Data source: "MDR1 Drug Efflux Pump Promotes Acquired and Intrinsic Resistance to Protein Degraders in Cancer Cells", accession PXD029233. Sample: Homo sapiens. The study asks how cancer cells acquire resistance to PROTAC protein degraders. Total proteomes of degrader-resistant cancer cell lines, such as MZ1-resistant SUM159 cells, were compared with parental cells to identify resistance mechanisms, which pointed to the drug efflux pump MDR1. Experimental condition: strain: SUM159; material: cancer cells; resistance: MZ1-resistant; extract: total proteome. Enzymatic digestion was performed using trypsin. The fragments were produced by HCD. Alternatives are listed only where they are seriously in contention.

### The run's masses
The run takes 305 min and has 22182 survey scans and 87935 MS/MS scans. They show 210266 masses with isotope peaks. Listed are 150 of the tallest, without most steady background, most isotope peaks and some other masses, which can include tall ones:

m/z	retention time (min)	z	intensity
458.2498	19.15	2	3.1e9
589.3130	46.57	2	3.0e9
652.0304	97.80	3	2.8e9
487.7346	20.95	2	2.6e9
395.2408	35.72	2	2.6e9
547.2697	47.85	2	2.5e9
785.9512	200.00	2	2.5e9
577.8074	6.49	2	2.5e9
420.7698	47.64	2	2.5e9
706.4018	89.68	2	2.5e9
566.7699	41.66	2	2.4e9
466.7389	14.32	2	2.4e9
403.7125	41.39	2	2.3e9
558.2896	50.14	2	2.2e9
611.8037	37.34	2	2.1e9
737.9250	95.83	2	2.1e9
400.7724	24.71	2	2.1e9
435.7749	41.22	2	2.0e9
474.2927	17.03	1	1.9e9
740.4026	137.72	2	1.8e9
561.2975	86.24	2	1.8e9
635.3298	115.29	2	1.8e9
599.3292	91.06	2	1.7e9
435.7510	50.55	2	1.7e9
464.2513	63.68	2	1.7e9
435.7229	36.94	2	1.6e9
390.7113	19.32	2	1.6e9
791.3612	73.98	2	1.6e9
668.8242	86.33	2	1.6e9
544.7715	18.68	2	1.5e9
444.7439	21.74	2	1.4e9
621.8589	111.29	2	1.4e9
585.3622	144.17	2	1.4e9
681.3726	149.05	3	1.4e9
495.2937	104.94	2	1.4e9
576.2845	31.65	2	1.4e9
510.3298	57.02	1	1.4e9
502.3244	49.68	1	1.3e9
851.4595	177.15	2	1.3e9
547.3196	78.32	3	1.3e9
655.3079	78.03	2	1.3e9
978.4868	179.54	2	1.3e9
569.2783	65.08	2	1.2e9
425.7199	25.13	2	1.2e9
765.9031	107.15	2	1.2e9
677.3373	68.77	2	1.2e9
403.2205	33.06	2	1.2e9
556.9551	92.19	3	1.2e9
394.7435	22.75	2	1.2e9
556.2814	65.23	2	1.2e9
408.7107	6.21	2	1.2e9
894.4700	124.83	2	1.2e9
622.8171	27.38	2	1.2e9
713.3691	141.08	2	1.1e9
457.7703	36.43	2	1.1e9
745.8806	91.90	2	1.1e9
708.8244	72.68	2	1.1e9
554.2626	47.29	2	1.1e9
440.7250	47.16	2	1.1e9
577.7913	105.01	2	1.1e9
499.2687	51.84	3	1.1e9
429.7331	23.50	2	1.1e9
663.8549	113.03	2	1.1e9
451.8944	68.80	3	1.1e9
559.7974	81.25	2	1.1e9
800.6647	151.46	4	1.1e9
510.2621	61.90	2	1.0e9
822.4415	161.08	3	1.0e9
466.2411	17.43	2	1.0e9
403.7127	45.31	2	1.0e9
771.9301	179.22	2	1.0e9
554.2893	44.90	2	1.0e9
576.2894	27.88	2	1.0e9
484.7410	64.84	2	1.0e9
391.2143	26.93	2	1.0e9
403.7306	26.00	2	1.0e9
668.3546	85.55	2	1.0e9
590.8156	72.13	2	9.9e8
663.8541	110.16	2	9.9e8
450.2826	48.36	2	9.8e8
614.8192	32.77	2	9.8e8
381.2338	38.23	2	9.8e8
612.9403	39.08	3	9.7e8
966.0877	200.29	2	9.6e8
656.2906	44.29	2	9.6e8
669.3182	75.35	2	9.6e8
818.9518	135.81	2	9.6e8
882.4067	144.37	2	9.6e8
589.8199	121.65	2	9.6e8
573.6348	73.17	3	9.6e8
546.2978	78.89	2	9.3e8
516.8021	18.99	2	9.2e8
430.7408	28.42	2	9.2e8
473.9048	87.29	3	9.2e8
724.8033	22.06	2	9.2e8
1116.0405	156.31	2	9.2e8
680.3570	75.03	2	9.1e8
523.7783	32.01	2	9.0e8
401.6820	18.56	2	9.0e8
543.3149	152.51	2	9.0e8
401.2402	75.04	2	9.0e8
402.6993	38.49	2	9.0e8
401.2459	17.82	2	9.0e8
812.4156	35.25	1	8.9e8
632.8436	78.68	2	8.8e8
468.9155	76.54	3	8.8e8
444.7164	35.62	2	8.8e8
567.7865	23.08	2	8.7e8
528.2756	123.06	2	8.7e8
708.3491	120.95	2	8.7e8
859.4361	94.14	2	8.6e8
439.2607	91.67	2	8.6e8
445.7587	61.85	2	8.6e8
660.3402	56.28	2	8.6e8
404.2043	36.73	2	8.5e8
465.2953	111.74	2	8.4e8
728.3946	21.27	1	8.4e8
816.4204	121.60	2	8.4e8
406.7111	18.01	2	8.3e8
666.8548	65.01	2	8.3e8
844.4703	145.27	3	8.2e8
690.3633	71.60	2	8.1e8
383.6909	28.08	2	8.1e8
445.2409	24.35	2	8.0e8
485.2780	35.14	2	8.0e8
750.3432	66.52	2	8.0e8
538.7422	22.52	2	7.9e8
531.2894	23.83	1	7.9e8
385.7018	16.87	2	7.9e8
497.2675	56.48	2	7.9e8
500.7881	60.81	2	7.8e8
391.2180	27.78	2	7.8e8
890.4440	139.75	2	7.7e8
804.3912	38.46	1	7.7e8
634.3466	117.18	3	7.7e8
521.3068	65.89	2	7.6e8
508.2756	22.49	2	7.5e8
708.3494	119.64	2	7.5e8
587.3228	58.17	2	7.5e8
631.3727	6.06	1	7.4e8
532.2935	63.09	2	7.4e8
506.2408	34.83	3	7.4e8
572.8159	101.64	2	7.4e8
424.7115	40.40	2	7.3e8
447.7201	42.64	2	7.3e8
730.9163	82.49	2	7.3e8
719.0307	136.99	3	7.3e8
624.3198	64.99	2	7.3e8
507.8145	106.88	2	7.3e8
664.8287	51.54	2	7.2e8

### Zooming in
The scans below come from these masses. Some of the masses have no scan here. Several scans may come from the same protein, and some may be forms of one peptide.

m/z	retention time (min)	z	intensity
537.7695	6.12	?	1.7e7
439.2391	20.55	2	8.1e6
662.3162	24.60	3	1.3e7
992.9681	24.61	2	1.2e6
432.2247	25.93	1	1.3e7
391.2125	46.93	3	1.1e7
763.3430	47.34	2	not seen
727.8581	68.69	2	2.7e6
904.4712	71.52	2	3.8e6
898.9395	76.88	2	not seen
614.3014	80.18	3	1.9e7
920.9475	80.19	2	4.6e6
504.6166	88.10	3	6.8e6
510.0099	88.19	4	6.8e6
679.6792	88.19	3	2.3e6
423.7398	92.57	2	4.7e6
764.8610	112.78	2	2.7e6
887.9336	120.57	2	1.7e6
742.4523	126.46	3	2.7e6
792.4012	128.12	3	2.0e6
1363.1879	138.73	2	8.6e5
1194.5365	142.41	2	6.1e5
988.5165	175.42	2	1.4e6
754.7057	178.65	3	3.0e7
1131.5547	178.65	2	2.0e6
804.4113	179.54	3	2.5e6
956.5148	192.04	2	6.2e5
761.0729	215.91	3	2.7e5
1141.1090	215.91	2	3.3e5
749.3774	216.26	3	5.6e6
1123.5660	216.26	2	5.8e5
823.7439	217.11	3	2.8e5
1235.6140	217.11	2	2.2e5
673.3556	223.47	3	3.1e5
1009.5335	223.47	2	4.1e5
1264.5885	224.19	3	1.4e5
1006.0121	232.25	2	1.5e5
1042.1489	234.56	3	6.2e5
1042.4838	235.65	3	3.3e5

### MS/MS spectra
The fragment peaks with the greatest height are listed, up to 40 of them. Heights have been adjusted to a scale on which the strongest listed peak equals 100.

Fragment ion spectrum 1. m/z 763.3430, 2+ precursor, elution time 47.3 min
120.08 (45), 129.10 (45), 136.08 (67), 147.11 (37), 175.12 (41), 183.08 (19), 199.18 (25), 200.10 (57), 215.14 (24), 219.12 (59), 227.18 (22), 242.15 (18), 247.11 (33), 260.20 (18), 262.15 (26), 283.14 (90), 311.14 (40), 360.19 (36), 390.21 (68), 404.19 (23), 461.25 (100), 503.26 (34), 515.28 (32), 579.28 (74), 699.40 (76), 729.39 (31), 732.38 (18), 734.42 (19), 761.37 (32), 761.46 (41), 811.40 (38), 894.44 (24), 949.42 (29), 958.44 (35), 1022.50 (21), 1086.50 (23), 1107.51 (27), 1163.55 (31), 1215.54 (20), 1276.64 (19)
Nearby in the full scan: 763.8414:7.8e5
Peaks accounted for:
- 120.08: Imm-F
- 136.08: Imm-Y
- 175.12: y1
- 200.10: AGA internal
- 262.15: y2
- 283.14: a2
- 311.14: b2
- 390.21: y4
- 461.25: y5
- 811.40: y9
- 894.44: y10-CH4SO
- 958.44: y10
- 1022.50: y11-CH4SO
- 1086.50: y11
- 1215.54: y12
Best hit: FYEQM[Oxidation]N[Ammonia-loss]GPVAGASR, leaning, 70%
From: Elongation factor 1-delta (EEF1D, P29692), if the peptide is right

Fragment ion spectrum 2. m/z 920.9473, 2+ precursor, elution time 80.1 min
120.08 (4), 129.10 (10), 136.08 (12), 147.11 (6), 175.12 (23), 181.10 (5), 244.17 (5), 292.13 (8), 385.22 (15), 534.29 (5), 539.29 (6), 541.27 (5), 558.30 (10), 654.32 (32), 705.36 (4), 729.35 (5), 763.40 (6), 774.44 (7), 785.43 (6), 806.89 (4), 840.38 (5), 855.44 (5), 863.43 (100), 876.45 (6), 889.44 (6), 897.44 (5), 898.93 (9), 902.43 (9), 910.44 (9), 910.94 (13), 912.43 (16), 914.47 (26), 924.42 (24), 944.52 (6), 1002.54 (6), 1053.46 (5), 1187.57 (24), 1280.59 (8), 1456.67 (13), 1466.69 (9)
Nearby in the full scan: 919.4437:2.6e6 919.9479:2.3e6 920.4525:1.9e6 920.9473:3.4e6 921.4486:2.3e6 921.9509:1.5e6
Peaks accounted for:
- 136.08: Imm-Y
- 175.12: y1
- 385.22: b3
- 539.29: b5
- 654.32: b6
- 806.89: y14^2
- 863.43: y15^2
- 912.43: precursor-NH3^2
- 1187.57: y10
- 1456.67: y13
Best hit: DLRPGDTVTITC[Carbamidomethyl]SSYR, fairly confident, 90%
From: CD276 antigen (CD276, Q5ZPR3)
Probable co-eluting peptide: AFTGREFDELNPSAQR/2 at m/z 919.45, with y5 558.30, y7 785.43, y8 914.47, b8 924.42, b9 1053.46, b11 1280.59

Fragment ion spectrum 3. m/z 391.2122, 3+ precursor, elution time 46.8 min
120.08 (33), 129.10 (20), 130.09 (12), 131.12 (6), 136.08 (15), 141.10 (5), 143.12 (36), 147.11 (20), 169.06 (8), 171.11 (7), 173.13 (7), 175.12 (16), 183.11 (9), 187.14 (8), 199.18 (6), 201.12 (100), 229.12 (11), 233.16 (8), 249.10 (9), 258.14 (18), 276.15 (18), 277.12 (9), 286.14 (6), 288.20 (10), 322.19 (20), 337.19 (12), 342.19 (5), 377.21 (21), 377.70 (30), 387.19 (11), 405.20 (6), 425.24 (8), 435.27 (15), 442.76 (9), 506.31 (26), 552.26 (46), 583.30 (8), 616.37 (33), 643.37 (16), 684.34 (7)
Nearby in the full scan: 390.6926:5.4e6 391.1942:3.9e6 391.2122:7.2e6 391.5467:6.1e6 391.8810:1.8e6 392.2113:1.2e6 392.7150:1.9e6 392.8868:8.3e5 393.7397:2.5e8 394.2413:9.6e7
Peaks accounted for:
- 120.08: Imm-F
- 169.06: b2-H2O
- 175.12: y1
- 288.20: y2
- 322.19: y5^2
- 377.70: y6-NH3^2
- 435.27: y3
- 442.76: y7^2
- 506.31: y4
- 643.37: y5
Best hit: EGTLQHAFLR, confident, 99%
From: BOS complex subunit NCLN (NCLN, Q969V3)

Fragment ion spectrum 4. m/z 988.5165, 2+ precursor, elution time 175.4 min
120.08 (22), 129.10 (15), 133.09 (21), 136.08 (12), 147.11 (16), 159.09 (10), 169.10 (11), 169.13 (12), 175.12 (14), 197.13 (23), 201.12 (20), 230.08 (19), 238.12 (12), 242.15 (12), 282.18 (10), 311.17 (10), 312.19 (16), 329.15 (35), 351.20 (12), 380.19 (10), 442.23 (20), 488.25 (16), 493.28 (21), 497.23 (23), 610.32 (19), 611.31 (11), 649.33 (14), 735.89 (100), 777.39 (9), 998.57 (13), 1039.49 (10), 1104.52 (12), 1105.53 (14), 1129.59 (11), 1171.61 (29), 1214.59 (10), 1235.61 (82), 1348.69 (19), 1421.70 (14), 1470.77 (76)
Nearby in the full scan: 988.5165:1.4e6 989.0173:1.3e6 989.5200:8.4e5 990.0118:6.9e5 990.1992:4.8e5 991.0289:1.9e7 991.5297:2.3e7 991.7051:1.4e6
Peaks accounted for:
- 120.08: Imm-F
- 129.10: y1-H2O
- 147.11: y1
- 201.12: b2
- 282.18: b3-H2O
- 329.15: VN[Deamidated]N internal
- 442.23: N[Deamidated]NVL internal
- 610.32: b6-H2O
- 777.39: y6
- 1039.49: y8
- 1171.61: y10-CH4SO
- 1235.61: y10
- 1348.69: y11
Best hit: ISVN[Deamidated]NVLPVFDNLM[Oxidation]QQK, tentative, 55% / ISVNN[Deamidated]VLPVFDNLM[Oxidation]QQK, doubtful, 30% / ISVNNVLPVFDNLM[Oxidation]QQK isolated at M+1, doubtful, 5%
From: Cathepsin D (CTSD, P07339)

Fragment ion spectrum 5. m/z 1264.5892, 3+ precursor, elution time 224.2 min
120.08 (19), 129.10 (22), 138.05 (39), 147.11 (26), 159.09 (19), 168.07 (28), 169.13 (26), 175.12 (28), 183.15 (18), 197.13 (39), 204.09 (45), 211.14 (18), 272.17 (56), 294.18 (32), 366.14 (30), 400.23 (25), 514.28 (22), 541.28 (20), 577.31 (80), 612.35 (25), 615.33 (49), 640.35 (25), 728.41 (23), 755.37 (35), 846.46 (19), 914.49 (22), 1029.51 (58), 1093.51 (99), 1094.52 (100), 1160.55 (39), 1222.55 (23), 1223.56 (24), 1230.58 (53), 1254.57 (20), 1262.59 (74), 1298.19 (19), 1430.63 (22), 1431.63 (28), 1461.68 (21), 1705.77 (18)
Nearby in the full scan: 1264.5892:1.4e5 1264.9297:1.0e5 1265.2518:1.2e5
Peaks accounted for:
- 120.08: Imm-F
- 159.09: Imm-W
- 175.12: y1
- 272.17: y2
- 400.23: y3
- 514.28: y4
- 615.33: y5
- 728.41: y6
- 914.49: y7
- 1029.51: y8
- 1160.55: y9
- 1461.68: y12
Best hit: GTPPDM[Oxidation]PVFTEQM[Oxidation]QIQQEQLDSVMDWLTNQPR, fairly confident, 90%
From: BOS complex subunit NCLN (NCLN, Q969V3)

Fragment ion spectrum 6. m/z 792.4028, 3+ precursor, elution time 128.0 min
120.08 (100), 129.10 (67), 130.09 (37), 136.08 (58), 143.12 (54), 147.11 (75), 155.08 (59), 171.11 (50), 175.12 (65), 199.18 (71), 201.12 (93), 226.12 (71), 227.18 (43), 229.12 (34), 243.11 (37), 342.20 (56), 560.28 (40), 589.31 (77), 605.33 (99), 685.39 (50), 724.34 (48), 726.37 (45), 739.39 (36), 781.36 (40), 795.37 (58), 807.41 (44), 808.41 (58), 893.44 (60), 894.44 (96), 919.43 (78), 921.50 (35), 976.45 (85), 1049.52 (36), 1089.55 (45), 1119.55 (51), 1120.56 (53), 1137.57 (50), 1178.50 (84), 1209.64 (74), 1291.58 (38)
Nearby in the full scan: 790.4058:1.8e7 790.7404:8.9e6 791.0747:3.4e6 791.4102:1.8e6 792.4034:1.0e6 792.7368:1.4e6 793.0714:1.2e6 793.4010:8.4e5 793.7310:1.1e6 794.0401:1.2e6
Peaks accounted for:
- 120.08: Imm-F
- 175.12: y1
- 243.11: b2
- 589.31: y5
- 605.33: y11^2
- 726.37: y6
- 921.50: y8-NH3
- 1209.64: y11
Best hit: QNSLTQFM[Oxidation]SIPSSVIHPAM[Oxidation]VR, fairly confident, 90%
From: Translation initiation factor eIF2B subunit delta (EIF2B4, Q9UI10)

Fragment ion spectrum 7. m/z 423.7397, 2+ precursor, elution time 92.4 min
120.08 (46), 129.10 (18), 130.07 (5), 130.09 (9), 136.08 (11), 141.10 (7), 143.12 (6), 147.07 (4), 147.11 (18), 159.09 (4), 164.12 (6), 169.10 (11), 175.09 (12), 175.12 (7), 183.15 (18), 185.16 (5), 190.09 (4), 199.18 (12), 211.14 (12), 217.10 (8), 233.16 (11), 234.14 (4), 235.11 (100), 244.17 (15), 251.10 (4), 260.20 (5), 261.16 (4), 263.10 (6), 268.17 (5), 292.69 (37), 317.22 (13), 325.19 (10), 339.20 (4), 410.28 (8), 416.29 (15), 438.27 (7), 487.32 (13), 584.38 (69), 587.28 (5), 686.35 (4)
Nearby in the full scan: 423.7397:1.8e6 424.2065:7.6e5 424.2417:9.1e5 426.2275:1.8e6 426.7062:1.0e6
Peaks accounted for:
- 120.08: Imm-F
- 129.10: y1-H2O
- 130.09: y1-NH3
- 141.10: PA-CO internal
- 147.11: y1
- 169.10: PA internal
- 235.11: a2
- 244.17: y5^2
- 260.20: y2
- 263.10: b2
- 268.17: PAV internal
- 292.69: y6^2
- 317.22: y3
- 325.19: PAVG internal
- 416.29: y4
- 438.27: PAVGL internal
- 487.32: y5
- 584.38: y6
- 587.28: b6
Best hit: DFPAVGLK, confident, 99%
From: Glycoprotein-N-acetylgalactosamine 3-beta-galactosyltransferase 1 (C1GALT1, Q9NS00)

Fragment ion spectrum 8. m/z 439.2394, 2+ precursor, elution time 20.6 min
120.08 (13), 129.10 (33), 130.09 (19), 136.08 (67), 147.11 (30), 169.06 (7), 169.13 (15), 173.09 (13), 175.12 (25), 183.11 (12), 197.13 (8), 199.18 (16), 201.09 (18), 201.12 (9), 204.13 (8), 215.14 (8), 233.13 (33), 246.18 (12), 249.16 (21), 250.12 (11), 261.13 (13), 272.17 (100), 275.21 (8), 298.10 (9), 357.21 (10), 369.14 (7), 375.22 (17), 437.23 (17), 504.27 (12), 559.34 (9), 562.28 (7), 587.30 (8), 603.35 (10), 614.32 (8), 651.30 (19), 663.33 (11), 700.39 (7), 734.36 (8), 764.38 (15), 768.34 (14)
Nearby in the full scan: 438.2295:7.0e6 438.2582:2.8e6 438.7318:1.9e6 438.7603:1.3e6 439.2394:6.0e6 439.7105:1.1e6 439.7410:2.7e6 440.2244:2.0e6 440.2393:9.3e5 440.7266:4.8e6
Peaks accounted for:
- 129.10: y1-H2O
- 130.09: y1-NH3
- 147.11: y1
- 199.18: a2
- 357.21: y3-H2O
- 375.22: y3
- 587.30: y5-CH4SO
- 651.30: y5
- 700.39: y6-CH4SO
- 764.38: y6
Best hit: ILM[Oxidation]EVEK, fairly confident, 95%
From: Putative RNA-binding protein Luc7-like 1 (LUC7L, Q9NQ29)

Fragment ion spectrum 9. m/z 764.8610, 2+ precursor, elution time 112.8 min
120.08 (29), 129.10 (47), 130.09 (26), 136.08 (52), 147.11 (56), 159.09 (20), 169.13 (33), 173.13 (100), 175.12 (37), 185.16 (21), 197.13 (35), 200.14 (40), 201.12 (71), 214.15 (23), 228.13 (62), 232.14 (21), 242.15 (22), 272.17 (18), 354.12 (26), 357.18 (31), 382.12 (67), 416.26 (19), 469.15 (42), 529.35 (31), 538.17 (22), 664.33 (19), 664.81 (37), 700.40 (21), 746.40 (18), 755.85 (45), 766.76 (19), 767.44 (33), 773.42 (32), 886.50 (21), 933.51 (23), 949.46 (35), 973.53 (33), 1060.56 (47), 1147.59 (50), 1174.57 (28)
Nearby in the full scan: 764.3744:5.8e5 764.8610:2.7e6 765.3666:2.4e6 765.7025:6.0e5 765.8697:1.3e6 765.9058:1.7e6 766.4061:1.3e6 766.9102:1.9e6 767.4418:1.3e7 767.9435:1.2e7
Peaks accounted for:
- 175.12: y1
- 232.14: y2
- 242.15: ALG internal
- 354.12: a3
- 382.12: b3
- 416.26: y4
- 469.15: b4
- 529.35: y5
- 538.17: b5-H2O
- 755.85: precursor-H2O^2
- 773.42: y7
- 886.50: y8
- 973.53: y9
- 1060.56: y10
- 1147.59: y11
Best hit: C[Pyro-carbamidomethyl]THSSSIEDLALGR, leaning, 70%
From: Glycoprotein-N-acetylgalactosamine 3-beta-galactosyltransferase 1 (C1GALT1, Q9NS00), if the peptide is right

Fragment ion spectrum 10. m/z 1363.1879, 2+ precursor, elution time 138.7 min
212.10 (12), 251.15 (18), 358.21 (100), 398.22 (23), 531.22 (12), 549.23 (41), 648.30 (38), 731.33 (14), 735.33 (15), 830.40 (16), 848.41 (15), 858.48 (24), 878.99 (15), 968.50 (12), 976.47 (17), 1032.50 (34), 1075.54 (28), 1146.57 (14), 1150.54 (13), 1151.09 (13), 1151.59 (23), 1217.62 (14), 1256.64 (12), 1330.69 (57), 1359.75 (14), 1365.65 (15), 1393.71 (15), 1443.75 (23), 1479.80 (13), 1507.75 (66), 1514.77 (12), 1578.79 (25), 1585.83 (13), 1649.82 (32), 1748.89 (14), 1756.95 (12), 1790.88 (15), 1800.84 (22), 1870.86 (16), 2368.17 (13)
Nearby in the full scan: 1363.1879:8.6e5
Peaks accounted for:
- 212.10: PN internal
- 358.21: y3
- 531.22: b6-H2O
- 549.23: b6
- 648.30: b7
- 735.33: b8
- 830.40: b9-H2O
- 848.41: b9
- 968.50: y9-CH4SO
- 976.47: b10
- 1032.50: y9
- 1075.54: b11
- 1146.57: b12
- 1151.09: y22-NH3^2
- 1151.59: y22-NH3^2 isotope
- 1217.62: b13
- 1330.69: precursor-CH4SO^2
- 1443.75: y13-CH4SO
- 1507.75: y13
- 1514.77: y14-CH4SO
- 1578.79: y14
- 1585.83: y15-CH4SO
- 1649.82: y15
- 1748.89: y16
Best hit: DFGSAAVSLQVAAPYSKPSM[Oxidation]TLEPNK isolated at M+1, leaning, 75% / DFGSAAVSLQVAAPYSKP[Oxidation]SMTLEPNK isolated at M+1, doubtful, 15%
From: CD276 antigen (CD276, Q5ZPR3)

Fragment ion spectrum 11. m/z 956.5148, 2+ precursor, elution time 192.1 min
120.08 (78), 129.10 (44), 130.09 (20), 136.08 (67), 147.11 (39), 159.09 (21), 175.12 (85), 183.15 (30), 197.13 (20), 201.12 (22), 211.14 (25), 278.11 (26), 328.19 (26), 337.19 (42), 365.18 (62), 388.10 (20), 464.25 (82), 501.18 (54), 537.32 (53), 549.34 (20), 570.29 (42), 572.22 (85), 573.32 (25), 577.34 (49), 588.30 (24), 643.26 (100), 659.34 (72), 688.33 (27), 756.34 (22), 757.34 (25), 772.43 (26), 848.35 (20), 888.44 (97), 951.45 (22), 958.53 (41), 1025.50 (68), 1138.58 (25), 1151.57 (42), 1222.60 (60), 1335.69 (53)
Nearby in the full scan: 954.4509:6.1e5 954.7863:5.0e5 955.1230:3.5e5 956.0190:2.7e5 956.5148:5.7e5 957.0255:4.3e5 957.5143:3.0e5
Peaks accounted for:
- 136.08: Imm-Y
- 175.12: y1
- 183.15: a2
- 211.14: b2
- 337.19: a4
- 365.18: b4
- 464.25: PN[Ammonia-loss]GLV internal
- 549.34: a6
- 577.34: b6
- 659.34: y12-H2O^2
- 951.45: y8
- 1151.57: y10
- 1222.60: y11
- 1335.69: y12
Best hit: LPN[Ammonia-loss]GLVIASLENYSPVSR, tentative, 40%
From: Cytochrome b-c1 complex subunit 2, mitochondrial (UQCRC2, P22695), if the peptide is right

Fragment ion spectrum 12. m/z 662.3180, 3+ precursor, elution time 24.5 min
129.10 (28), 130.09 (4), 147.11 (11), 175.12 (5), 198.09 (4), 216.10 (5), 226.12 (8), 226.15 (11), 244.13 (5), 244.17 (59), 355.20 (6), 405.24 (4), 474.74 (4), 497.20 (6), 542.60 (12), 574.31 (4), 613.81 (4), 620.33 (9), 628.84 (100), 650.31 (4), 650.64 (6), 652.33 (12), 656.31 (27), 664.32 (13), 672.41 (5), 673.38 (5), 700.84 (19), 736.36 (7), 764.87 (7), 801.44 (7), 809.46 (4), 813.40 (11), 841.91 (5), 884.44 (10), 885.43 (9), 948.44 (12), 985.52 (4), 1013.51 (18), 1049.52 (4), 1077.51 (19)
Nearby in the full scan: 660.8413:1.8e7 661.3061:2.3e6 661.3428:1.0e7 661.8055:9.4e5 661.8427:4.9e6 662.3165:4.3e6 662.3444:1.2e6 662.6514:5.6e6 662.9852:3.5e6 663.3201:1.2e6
Peaks accounted for:
- 175.12: y1
- 198.09: b2-H2O
- 216.10: b2
- 226.12: PGA internal
- 405.24: y7^2
- 497.20: b6-NH3
- 613.81: y12^2
- 656.31: precursor-H2O^3
- 672.41: y6
- 700.84: y14^2
- 736.36: y15^2
- 764.87: y16^2
- 809.46: y7
- 813.40: y17^2
- 841.91: y18^2
- 885.43: y19^2
Best hit: QSSGPGASSGTSGDHGELVVR, confident, 99%
From: a variant or close relative of Elongation factor 1-delta (EEF1D, P29692)
Probable co-eluting peptide: RGVFNVQM[Oxidation]EPK/2 at m/z 660.84, with y1 147.11, y2 244.17, b5 574.31, b6 673.38, b7 801.44, b9 1077.51

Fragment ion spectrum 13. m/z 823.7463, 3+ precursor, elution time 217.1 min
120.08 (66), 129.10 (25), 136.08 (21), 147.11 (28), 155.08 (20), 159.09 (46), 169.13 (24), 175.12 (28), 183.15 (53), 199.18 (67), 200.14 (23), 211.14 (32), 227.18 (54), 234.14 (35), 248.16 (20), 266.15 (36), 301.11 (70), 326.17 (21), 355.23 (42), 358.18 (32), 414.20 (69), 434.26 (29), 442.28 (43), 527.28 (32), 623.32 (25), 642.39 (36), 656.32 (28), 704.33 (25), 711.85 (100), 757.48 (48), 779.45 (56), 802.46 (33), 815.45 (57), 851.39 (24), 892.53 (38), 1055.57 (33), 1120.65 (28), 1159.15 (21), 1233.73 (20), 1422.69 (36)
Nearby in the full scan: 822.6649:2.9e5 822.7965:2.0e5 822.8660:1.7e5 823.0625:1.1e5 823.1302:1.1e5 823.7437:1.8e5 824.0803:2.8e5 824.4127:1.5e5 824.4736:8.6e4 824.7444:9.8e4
Peaks accounted for:
- 120.08: Imm-F
- 129.10: y1-H2O
- 147.11: y1
- 248.16: y2
- 704.33: b6
- 711.85: y12^2
- 851.39: b7
- 1422.69: y12
Best hit: SM[Oxidation]EQIVFPVPGIC[Carbamidomethyl]QFLTEETK, fairly confident, 90%
From: Inositol 1,4,5-trisphosphate-gated calcium channel ITPR3 (ITPR3, Q14573)

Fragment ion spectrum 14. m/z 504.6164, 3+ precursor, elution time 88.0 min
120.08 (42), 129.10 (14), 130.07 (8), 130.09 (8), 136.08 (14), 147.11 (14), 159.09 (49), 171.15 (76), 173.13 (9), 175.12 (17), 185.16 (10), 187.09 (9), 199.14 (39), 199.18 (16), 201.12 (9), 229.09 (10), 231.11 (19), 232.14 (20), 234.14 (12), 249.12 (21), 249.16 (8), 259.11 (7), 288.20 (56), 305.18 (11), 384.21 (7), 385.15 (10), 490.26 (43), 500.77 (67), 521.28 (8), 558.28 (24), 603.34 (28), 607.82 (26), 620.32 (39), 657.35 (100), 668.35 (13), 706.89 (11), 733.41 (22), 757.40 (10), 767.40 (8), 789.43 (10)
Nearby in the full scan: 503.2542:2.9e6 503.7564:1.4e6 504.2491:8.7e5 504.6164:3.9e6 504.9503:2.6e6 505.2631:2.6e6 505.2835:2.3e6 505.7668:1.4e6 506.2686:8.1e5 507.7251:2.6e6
Peaks accounted for:
- 159.09: Imm-W
- 171.15: a2
- 175.12: y1
- 199.14: b2
- 232.14: y2
- 500.77: y8^2
- 558.28: y9^2
- 607.82: y10^2
- 657.35: y11^2
- 706.89: y12^2
- 757.40: y6
Best hit: VVVVDSRPWLEGR, confident, 99%
From: Translation initiation factor eIF2B subunit delta (EIF2B4, Q9UI10)

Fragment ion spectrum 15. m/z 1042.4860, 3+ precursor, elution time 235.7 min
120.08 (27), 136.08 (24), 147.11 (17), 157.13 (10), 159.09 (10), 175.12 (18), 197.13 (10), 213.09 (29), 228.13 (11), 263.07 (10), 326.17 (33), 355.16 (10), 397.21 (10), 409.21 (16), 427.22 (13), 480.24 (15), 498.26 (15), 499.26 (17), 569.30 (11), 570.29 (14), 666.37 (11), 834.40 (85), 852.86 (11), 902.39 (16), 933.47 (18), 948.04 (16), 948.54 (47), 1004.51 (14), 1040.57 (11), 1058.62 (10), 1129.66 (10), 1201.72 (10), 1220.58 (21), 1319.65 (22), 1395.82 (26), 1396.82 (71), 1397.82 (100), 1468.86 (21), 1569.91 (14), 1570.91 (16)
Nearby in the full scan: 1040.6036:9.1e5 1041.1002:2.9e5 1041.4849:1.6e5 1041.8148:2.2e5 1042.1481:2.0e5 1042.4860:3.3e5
Peaks accounted for:
- 120.08: Imm-F
- 136.08: Imm-Y
- 147.11: y1
- 397.21: EAVP internal
- 834.40: y7
- 933.47: y8
- 1004.51: y9
- 1220.58: y11
- 1319.65: y12
Best hit: FANTM[Oxidation]EFVEDYLNNVVSEAVPFANEEK isolated at M+3, tentative, 60%
From: Inositol 1,4,5-trisphosphate-gated calcium channel ITPR3 (ITPR3, Q14573), if the peptide is right

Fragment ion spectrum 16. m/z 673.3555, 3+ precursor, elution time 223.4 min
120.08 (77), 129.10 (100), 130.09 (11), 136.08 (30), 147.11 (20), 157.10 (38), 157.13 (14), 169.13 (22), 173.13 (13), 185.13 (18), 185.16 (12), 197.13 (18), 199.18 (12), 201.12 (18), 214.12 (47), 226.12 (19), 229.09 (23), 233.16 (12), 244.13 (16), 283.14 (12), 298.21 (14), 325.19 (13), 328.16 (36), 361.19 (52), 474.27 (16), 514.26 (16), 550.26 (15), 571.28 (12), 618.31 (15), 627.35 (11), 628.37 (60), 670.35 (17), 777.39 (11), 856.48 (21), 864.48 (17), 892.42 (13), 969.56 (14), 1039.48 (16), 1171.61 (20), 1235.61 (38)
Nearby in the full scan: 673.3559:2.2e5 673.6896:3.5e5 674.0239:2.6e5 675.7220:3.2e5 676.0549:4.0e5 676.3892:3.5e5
Peaks accounted for:
- 120.08: Imm-F
- 129.10: a1
- 130.09: y1-NH3
- 147.11: y1
- 157.10: b1
- 169.13: PV-CO internal
- 197.13: PV internal
- 214.12: VN internal
- 226.12: b2-H2O
- 229.09: NN internal
- 244.13: b2
- 325.19: b3-H2O
- 328.16: VNN internal
- 550.26: y4
- 571.28: b5
- 618.31: y10^2
- 670.35: b6
- 777.39: y6
- 892.42: y7
- 1039.48: y8
- 1171.61: y10-CH4SO
- 1235.61: y10
Best hit: [Carbamyl]-ISVNNVLPVFDNLM[Oxidation]QQK, fairly confident, 90%
From: Cathepsin D (CTSD, P07339)

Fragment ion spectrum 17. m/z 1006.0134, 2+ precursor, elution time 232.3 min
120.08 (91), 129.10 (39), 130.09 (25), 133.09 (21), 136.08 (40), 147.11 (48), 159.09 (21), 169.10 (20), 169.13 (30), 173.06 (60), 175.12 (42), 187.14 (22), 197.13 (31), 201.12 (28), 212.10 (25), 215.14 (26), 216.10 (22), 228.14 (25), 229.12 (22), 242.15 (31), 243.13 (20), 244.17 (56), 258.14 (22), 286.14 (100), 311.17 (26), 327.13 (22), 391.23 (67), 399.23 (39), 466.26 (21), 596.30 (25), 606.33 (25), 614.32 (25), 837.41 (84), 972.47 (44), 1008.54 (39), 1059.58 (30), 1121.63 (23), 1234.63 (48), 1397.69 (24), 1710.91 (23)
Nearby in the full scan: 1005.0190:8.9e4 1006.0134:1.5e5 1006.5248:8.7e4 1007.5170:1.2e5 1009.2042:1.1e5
Peaks accounted for:
- 120.08: Imm-F
- 129.10: y1-H2O
- 130.09: y1-NH3
- 136.08: Imm-Y
- 147.11: y1
- 173.06: b1
- 201.12: TV internal
- 216.10: NT internal
- 228.14: IN internal
- 258.14: a2
- 286.14: b2
- 391.23: y3
- 399.23: b3
- 596.30: b5-H2O
- 614.32: b5
- 1234.63: y11
- 1397.69: y12
Best hit: [Carbamyl]-EIINTYTEAVQTVDPFK, tentative, 40%
From: Pre-mRNA-splicing factor SYF1 (XAB2, Q9HCS7), if the peptide is right

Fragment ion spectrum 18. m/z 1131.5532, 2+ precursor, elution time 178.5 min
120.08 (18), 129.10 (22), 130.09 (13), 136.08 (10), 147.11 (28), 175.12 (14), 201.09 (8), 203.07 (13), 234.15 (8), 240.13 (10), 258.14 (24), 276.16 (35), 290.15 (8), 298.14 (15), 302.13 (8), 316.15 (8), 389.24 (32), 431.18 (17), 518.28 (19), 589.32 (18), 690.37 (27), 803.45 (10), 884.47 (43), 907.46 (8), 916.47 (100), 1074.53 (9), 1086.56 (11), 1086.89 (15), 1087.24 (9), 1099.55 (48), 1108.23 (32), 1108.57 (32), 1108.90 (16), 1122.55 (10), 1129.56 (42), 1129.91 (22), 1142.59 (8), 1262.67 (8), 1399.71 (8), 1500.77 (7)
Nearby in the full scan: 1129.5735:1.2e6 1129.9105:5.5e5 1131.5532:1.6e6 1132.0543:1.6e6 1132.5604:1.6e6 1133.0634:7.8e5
Peaks accounted for:
- 120.08: Imm-F
- 129.10: y1-H2O
- 130.09: y1-NH3
- 147.11: y1
- 201.09: AE internal
- 203.07: b2
- 258.14: y2-H2O
- 276.16: y2
- 298.14: b3-H2O
- 302.13: TAE internal
- 316.15: b3
- 389.24: y3
- 431.18: b4
- 518.28: y4
- 589.32: y5
- 690.37: y6
- 803.45: y7
- 884.47: y16-CH4SO^2
- 907.46: y16-H2O^2
- 916.47: y16^2
- 1099.55: precursor-CH4SO^2
- 1122.55: precursor-H2O^2
- 1262.67: y11
- 1399.71: y12
- 1500.77: y13
Best hit: DSLDPSFTHAM[Oxidation]QLLTAEIEK, confident, 99%
From: KH domain-containing, RNA-binding, signal transduction-associated protein 1 (KHDRBS1, Q07666)

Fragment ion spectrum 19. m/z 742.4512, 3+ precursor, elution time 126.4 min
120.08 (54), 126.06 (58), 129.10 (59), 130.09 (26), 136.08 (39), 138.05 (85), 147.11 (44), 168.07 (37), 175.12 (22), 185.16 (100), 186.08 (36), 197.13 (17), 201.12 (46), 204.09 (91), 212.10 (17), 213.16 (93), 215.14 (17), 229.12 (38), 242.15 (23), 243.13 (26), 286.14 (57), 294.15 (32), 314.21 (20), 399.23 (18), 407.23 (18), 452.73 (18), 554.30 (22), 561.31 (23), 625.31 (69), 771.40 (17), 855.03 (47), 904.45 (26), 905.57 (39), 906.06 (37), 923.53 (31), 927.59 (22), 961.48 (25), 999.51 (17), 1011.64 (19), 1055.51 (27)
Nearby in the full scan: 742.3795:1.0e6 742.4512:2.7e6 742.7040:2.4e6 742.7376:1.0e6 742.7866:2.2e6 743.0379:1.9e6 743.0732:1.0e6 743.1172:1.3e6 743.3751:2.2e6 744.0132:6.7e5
Peaks accounted for: -
Best hit: unknown

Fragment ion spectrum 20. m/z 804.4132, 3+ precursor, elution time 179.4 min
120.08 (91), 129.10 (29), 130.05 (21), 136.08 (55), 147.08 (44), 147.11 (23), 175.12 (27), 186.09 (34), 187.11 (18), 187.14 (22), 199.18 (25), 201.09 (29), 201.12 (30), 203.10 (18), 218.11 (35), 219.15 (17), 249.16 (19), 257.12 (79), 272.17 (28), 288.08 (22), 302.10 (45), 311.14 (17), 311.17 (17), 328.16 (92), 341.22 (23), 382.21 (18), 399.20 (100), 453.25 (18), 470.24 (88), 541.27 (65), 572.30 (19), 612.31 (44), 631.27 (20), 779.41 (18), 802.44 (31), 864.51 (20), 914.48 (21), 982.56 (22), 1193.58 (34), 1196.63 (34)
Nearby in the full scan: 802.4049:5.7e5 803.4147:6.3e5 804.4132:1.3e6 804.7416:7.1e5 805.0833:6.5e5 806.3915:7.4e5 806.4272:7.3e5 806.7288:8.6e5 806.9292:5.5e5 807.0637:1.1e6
Peaks accounted for:
- 130.05: y1-NH3
- 147.08: y1
- 186.09: b2
- 201.09: y2-NH3
- 203.10: TT internal
- 218.11: y2
- 257.12: b3
- 311.17: AAAP internal
- 328.16: b4
- 399.20: b5
- 470.24: b6
- 541.27: b7
- 612.31: b8
Best hit: [Carbamyl]-AAAAAAAAAPAAAATAPTTAATTAATAAQ, tentative, 40%
From: Signal recognition particle 14 kDa protein (SRP14, P37108), if the peptide is right

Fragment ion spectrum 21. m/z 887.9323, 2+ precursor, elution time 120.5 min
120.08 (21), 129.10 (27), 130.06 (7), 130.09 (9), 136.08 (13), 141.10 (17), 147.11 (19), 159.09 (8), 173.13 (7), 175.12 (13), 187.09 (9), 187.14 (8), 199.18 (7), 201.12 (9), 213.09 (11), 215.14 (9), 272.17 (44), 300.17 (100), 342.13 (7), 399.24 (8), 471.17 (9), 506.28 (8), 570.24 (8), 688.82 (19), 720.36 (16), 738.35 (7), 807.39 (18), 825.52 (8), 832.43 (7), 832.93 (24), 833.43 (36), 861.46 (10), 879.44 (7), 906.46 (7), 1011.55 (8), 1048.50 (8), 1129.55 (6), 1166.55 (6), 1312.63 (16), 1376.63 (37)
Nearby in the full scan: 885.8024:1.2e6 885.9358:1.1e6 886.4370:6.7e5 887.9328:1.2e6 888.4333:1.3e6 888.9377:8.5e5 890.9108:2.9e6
Peaks accounted for:
- 129.10: y1-H2O
- 130.09: y1-NH3
- 147.11: y1
- 159.09: Imm-W
- 213.09: PD internal
- 272.17: a2
- 300.17: b2
- 342.13: PDE internal
- 399.24: b3
- 471.17: PDEE internal
- 570.24: PDEEV internal
- 688.82: y12^2
- 720.36: y6
- 738.35: y13^2
- 807.39: y7
- 906.46: y8
- 1312.63: y12-CH4SO
- 1376.63: y12
Best hit: LWVPDEEVSPETM[Oxidation]VK, fairly confident, 90%
From: Sister chromatid cohesion protein PDS5 homolog B (PDS5B, Q9NTI5)

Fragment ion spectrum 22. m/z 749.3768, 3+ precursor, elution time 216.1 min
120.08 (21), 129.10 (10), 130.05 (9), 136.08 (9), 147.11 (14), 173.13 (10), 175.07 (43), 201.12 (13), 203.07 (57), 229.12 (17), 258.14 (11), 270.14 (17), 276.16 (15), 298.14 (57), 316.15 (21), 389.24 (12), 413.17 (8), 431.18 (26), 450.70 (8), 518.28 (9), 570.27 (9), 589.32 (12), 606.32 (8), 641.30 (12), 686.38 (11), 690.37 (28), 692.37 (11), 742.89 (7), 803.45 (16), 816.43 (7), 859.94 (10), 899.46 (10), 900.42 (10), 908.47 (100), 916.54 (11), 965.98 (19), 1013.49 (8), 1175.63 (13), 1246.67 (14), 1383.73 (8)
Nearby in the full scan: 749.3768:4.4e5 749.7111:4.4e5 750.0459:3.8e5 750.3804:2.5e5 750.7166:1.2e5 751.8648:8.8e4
Compared with scan 18, the neutral mass is about 15.98 Da lighter. Recurring here: that scan's b4, y1, y2, y3, y4, y5, y6 and y7. Moved by the same mass, divided by the ion's charge: that scan's y11 to 1246.67, y12 to 1383.73, y16^2 to 908.47.
Peaks accounted for:
- 120.08: Imm-F
- 129.10: y1-H2O
- 147.11: y1
- 173.13: SL-CO internal
- 175.07: a2
- 201.12: SL internal
- 203.07: b2
- 229.12: LD internal
- 258.14: y2-H2O
- 276.16: y2
- 298.14: b3-H2O
- 316.15: b3
- 389.24: y3
- 413.17: b4-H2O
- 431.18: b4
- 518.28: y4
- 570.27: PSFTH internal
- 589.32: y5
- 641.30: PSFTHA internal
- 690.37: y6
- 692.37: y12^2
- 742.89: y13^2
- 803.45: y7
- 816.43: y14^2
- 859.94: y15^2
- 899.46: y16-H2O^2
- 908.47: y16^2
- 916.54: y8
- 965.98: y17^2
- 1175.63: y10
- 1246.67: y11
- 1383.73: y12
Best hit: DSLDPSFTHAMQLLTAEIEK, confident, 99%
From: KH domain-containing, RNA-binding, signal transduction-associated protein 1 (KHDRBS1, Q07666)

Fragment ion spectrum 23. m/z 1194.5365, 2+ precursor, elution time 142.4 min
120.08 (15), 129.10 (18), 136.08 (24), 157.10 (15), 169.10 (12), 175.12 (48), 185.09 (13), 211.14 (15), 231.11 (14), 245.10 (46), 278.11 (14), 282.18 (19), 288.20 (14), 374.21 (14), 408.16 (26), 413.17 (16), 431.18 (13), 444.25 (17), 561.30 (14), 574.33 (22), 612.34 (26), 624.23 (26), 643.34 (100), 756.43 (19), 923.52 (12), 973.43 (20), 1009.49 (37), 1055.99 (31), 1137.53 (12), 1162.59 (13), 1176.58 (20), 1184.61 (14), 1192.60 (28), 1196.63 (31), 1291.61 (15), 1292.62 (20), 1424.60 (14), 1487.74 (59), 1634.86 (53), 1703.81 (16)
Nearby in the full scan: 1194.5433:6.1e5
Peaks accounted for:
- 136.08: Imm-Y
- 175.12: y1
- 278.11: b2
- 288.20: y2
- 408.16: PM[Oxidation]Y internal
- 624.23: PM[Oxidation]YSE internal
- 643.34: y5
- 756.43: y6
- 1055.99: y17^2
- 1176.58: y9
- 1291.61: y10
- 1292.62: y10 isotope
- 1487.74: y12
- 1703.81: y14
Best hit: YNPM[Oxidation]YSEPVDQEYLPEELR, confident, 99%
From: ATPase WRNIP1 (WRNIP1, Q96S55)

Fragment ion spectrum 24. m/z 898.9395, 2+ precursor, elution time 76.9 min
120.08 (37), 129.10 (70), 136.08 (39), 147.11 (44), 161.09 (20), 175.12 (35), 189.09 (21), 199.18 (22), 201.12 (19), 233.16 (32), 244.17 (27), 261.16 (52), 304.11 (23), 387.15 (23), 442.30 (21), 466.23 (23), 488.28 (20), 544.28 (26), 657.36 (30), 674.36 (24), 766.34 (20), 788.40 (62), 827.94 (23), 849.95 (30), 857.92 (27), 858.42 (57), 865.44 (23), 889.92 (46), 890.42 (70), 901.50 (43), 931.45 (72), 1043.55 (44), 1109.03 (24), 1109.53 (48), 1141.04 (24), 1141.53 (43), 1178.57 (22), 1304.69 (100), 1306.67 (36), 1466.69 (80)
Peaks accounted for:
- 120.08: Imm-F
- 175.12: y1
- 889.92: precursor-H2O^2
- 890.42: precursor-NH3^2
Best hit: QGKFEAAETLEEAAM[Oxidation]R, tentative, 60% / C[Carbamidomethyl]HDKDINSVAIAPNDK, doubtful, 10%
From: Kinesin light chain 1 (KLC1, Q07866), if the peptide is right

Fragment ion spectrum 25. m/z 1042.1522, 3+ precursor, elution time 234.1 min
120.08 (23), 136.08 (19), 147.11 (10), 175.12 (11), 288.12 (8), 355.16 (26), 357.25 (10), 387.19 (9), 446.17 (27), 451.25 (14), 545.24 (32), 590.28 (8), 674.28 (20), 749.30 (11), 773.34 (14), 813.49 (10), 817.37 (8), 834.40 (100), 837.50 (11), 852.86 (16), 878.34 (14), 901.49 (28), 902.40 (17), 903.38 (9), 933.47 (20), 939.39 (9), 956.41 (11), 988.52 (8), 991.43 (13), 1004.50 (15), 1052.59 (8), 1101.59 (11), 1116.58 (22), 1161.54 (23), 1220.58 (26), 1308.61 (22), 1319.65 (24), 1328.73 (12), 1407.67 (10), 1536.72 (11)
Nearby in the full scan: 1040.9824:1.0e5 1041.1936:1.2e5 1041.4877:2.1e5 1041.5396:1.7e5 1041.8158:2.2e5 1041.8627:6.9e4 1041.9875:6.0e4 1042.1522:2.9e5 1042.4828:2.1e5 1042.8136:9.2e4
Peaks accounted for:
- 120.08: Imm-F
- 136.08: Imm-Y
- 147.11: y1
- 288.12: SEA internal
- 387.19: y3-H2O
- 590.28: y5
- 817.37: y7-NH3
- 834.40: y7
- 933.47: y8
- 939.39: b8-NH3
- 956.41: b8
- 1004.50: y9
- 1220.58: y11
- 1319.65: y12
Best hit: FANTM[Oxidation]EFVEDYLNNVVSEAVPFANEEK isolated at M+2, fairly confident, 90%
From: Inositol 1,4,5-trisphosphate-gated calcium channel ITPR3 (ITPR3, Q14573)

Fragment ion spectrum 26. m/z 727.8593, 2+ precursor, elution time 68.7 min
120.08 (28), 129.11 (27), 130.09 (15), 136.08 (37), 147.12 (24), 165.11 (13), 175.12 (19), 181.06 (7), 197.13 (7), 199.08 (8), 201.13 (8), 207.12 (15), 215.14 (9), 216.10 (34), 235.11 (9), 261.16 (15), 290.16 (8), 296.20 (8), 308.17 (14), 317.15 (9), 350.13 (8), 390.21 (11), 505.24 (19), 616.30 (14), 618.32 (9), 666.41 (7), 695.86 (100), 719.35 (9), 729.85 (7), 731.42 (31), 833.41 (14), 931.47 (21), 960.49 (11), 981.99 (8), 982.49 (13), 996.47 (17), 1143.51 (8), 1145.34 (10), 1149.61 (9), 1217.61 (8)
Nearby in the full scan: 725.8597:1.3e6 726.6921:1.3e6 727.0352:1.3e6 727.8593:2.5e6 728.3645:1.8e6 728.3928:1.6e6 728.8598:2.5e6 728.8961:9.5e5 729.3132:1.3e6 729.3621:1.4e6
Peaks accounted for:
- 120.08: Imm-F
- 261.16: b2
- 695.86: precursor-CH4SO^2
- 719.35: precursor-NH3^2
- 960.49: b7
Best hit: FLREWVESM[Oxidation]GGK, tentative, 60%
From: Hsc70-interacting protein (ST13, P50502) (or a close relative), if the peptide is right

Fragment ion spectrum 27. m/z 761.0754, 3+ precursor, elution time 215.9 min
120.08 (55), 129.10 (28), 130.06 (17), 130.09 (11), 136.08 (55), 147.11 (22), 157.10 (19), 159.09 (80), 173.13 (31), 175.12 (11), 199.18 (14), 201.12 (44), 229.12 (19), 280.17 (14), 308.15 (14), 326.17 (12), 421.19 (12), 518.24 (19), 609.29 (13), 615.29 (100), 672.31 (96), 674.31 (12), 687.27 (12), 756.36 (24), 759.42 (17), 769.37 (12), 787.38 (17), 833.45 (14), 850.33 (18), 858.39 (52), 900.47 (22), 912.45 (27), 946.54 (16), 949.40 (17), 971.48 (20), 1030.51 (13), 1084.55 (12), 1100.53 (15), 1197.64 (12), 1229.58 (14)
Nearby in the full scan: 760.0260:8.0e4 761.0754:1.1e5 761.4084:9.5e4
Peaks accounted for:
- 129.10: y1-H2O
- 130.09: y1-NH3
- 147.11: y1
- 159.09: Imm-W
- 173.13: a2
- 201.12: b2
- 308.15: y6^2
- 421.19: y4
- 518.24: y5
- 615.29: y6
- 672.31: y7
- 769.37: b7-H2O
- 787.38: b7
- 858.39: y8
- 900.47: b8
- 971.48: y9
- 1084.55: b10
- 1197.64: b11
Best hit: SLLETNEIPSLILWGPPGC[Carbamidomethyl]GK, fairly confident, 90%
From: ATPase WRNIP1 (WRNIP1, Q96S55)

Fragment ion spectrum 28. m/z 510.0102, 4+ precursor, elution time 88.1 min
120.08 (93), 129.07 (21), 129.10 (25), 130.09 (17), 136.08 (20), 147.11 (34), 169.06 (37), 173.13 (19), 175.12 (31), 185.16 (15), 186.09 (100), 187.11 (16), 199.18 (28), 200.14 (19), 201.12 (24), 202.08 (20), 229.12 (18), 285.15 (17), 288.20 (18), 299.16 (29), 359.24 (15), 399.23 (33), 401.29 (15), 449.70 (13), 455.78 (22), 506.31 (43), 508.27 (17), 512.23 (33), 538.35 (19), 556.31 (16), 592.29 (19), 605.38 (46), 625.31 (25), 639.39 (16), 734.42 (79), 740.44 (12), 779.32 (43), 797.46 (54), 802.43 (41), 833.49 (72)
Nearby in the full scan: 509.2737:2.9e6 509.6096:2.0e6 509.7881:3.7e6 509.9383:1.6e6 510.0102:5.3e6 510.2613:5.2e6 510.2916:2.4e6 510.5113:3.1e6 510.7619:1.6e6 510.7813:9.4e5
Peaks accounted for:
- 120.08: Imm-F
- 129.07: b2
- 136.08: Imm-Y
- 175.12: y1
- 285.15: NLG internal
- 288.20: y2
- 399.23: y7^2
- 401.29: y3
- 455.78: y8^2
- 538.35: y4
- 556.31: y10^2
- 639.39: y5
- 740.44: y6
- 779.32: b7
- 797.46: y7
Best hit: AGSRYEDFSNLGTTHLLR, confident, 99%
From: Cytochrome b-c1 complex subunit 2, mitochondrial (UQCRC2, P22695)

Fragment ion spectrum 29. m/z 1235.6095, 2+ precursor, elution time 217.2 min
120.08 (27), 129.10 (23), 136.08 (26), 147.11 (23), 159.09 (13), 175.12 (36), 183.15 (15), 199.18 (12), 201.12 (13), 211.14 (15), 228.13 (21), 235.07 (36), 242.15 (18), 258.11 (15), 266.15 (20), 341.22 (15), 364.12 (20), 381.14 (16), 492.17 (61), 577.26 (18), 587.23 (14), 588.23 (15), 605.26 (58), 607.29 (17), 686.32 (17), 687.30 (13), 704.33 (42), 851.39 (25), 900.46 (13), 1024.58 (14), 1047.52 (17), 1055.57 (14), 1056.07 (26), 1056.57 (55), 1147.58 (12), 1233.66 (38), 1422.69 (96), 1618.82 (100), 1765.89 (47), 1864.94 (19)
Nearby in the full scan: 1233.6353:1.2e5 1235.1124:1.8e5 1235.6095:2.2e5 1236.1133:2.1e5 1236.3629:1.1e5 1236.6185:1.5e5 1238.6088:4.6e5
Peaks accounted for:
- 120.08: Imm-F
- 129.10: y1-H2O
- 147.11: y1
- 235.07: b2
- 242.15: QI internal
- 258.11: EQ internal
- 341.22: QIV internal
- 364.12: b3
- 492.17: b4
- 577.26: a5
- 588.23: b5-NH3
- 605.26: b5
- 607.29: y5
- 686.32: b6-H2O
- 687.30: b6-NH3
- 704.33: b6
- 851.39: b7
- 1047.52: b9
- 1422.69: y12
- 1618.82: y14
- 1765.89: y15
- 1864.94: y16
Best hit: SM[Oxidation]EQIVFPVPGIC[Carbamidomethyl]QFLTEETK isolated at M+1, fairly confident, 90%
From: Inositol 1,4,5-trisphosphate-gated calcium channel ITPR3 (ITPR3, Q14573)

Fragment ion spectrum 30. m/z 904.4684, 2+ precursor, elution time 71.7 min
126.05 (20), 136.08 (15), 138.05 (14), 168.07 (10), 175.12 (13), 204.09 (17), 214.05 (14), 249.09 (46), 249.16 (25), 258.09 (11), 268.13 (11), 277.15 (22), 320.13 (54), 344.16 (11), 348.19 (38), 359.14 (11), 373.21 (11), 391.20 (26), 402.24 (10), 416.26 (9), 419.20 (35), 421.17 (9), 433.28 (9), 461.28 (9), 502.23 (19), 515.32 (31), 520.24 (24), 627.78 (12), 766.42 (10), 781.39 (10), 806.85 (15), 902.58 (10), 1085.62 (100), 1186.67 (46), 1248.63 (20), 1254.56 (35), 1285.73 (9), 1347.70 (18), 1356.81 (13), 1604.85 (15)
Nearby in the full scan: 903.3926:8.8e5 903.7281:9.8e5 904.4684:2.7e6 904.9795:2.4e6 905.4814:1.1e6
Peaks accounted for: -
Best hit: no confident match

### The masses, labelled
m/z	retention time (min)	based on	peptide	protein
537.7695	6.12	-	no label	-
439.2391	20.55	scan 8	ILM[Oxidation]EVEK	LUC7L
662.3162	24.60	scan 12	QSSGPGASSGTSGDHGELVVR	a variant or close relative of EEF1D
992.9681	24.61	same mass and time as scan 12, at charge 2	QSSGPGASSGTSGDHGELVVR	a variant or close relative of EEF1D
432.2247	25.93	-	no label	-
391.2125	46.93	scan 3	EGTLQHAFLR	NCLN
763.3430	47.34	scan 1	FYEQM[Oxidation]N[Ammonia-loss]GPVAGASR (uncertain)	EEF1D, if the peptide is right
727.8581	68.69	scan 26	FLREWVESM[Oxidation]GGK (uncertain)	ST13 (or a close relative), if the peptide is right
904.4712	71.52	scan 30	no label	-
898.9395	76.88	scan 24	QGKFEAAETLEEAAM[Oxidation]R (uncertain)	KLC1, if the peptide is right
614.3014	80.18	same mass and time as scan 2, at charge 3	DLRPGDTVTITC[Carbamidomethyl]SSYR	CD276
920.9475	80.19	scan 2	DLRPGDTVTITC[Carbamidomethyl]SSYR	CD276
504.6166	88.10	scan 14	VVVVDSRPWLEGR	EIF2B4
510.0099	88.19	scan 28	AGSRYEDFSNLGTTHLLR	UQCRC2
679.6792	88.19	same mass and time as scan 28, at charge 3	AGSRYEDFSNLGTTHLLR	UQCRC2
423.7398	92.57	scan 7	DFPAVGLK	C1GALT1
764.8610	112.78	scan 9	C[Pyro-carbamidomethyl]THSSSIEDLALGR (uncertain)	C1GALT1, if the peptide is right
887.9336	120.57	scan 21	LWVPDEEVSPETM[Oxidation]VK	PDS5B
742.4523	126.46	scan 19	no label	-
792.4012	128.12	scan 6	QNSLTQFM[Oxidation]SIPSSVIHPAM[Oxidation]VR	EIF2B4
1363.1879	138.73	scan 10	DFGSAAVSLQVAAPYSKPSM[Oxidation]TLEPNK isolated at M+1 (site uncertain)	CD276
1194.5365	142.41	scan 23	YNPM[Oxidation]YSEPVDQEYLPEELR	WRNIP1
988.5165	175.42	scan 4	ISVN[Deamidated]NVLPVFDNLM[Oxidation]QQK (modification uncertain)	CTSD
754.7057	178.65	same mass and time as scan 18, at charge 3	DSLDPSFTHAM[Oxidation]QLLTAEIEK	KHDRBS1
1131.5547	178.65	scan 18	DSLDPSFTHAM[Oxidation]QLLTAEIEK	KHDRBS1
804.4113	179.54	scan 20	[Carbamyl]-AAAAAAAAAPAAAATAPTTAATTAATAAQ (only a guess)	SRP14, if the peptide is right
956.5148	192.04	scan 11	LPN[Ammonia-loss]GLVIASLENYSPVSR (only a guess)	UQCRC2, if the peptide is right
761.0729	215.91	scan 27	SLLETNEIPSLILWGPPGC[Carbamidomethyl]GK	WRNIP1
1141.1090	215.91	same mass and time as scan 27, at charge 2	SLLETNEIPSLILWGPPGC[Carbamidomethyl]GK	WRNIP1
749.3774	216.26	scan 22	DSLDPSFTHAMQLLTAEIEK	KHDRBS1
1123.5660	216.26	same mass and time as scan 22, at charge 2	DSLDPSFTHAMQLLTAEIEK	KHDRBS1
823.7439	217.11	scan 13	SM[Oxidation]EQIVFPVPGIC[Carbamidomethyl]QFLTEETK	ITPR3
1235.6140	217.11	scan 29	SM[Oxidation]EQIVFPVPGIC[Carbamidomethyl]QFLTEETK isolated at M+1	ITPR3
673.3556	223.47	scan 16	[Carbamyl]-ISVNNVLPVFDNLM[Oxidation]QQK	CTSD
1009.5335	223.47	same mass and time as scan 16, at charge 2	[Carbamyl]-ISVNNVLPVFDNLM[Oxidation]QQK	CTSD
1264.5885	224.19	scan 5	GTPPDM[Oxidation]PVFTEQM[Oxidation]QIQQEQLDSVMDWLTNQPR	NCLN
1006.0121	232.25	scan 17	[Carbamyl]-EIINTYTEAVQTVDPFK (only a guess)	XAB2, if the peptide is right
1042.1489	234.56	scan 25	FANTM[Oxidation]EFVEDYLNNVVSEAVPFANEEK isolated at M+2	ITPR3
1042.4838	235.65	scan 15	FANTM[Oxidation]EFVEDYLNNVVSEAVPFANEEK isolated at M+3 (uncertain)	ITPR3, if the peptide is right

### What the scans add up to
- Scans 2 and 10: 2 peptides of CD276 antigen (CD276, Q5ZPR3). These scans cover residues 128-153 and 372-387 of its 534 residues.
- Scans 3 and 5: 2 peptides of BOS complex subunit NCLN (NCLN, Q969V3). These scans cover residues 330-339 and 433-464 of its 563 residues.
- Scans 6 and 14: 2 peptides of Translation initiation factor eIF2B subunit delta (EIF2B4, Q9UI10). These scans cover residues 189-209 and 358-370 of its 523 residues.
- Scans 13, 25 and 29: 2 peptides of Inositol 1,4,5-trisphosphate-gated calcium channel ITPR3 (ITPR3, Q14573). These scans cover residues 830-856 and 2132-2152 of its 2671 residues. Scan 15 may belong here too.
- Scans 23 and 27: 2 peptides of ATPase WRNIP1 (WRNIP1, Q96S55). These scans cover residues 254-274 and 637-655 of its 665 residues.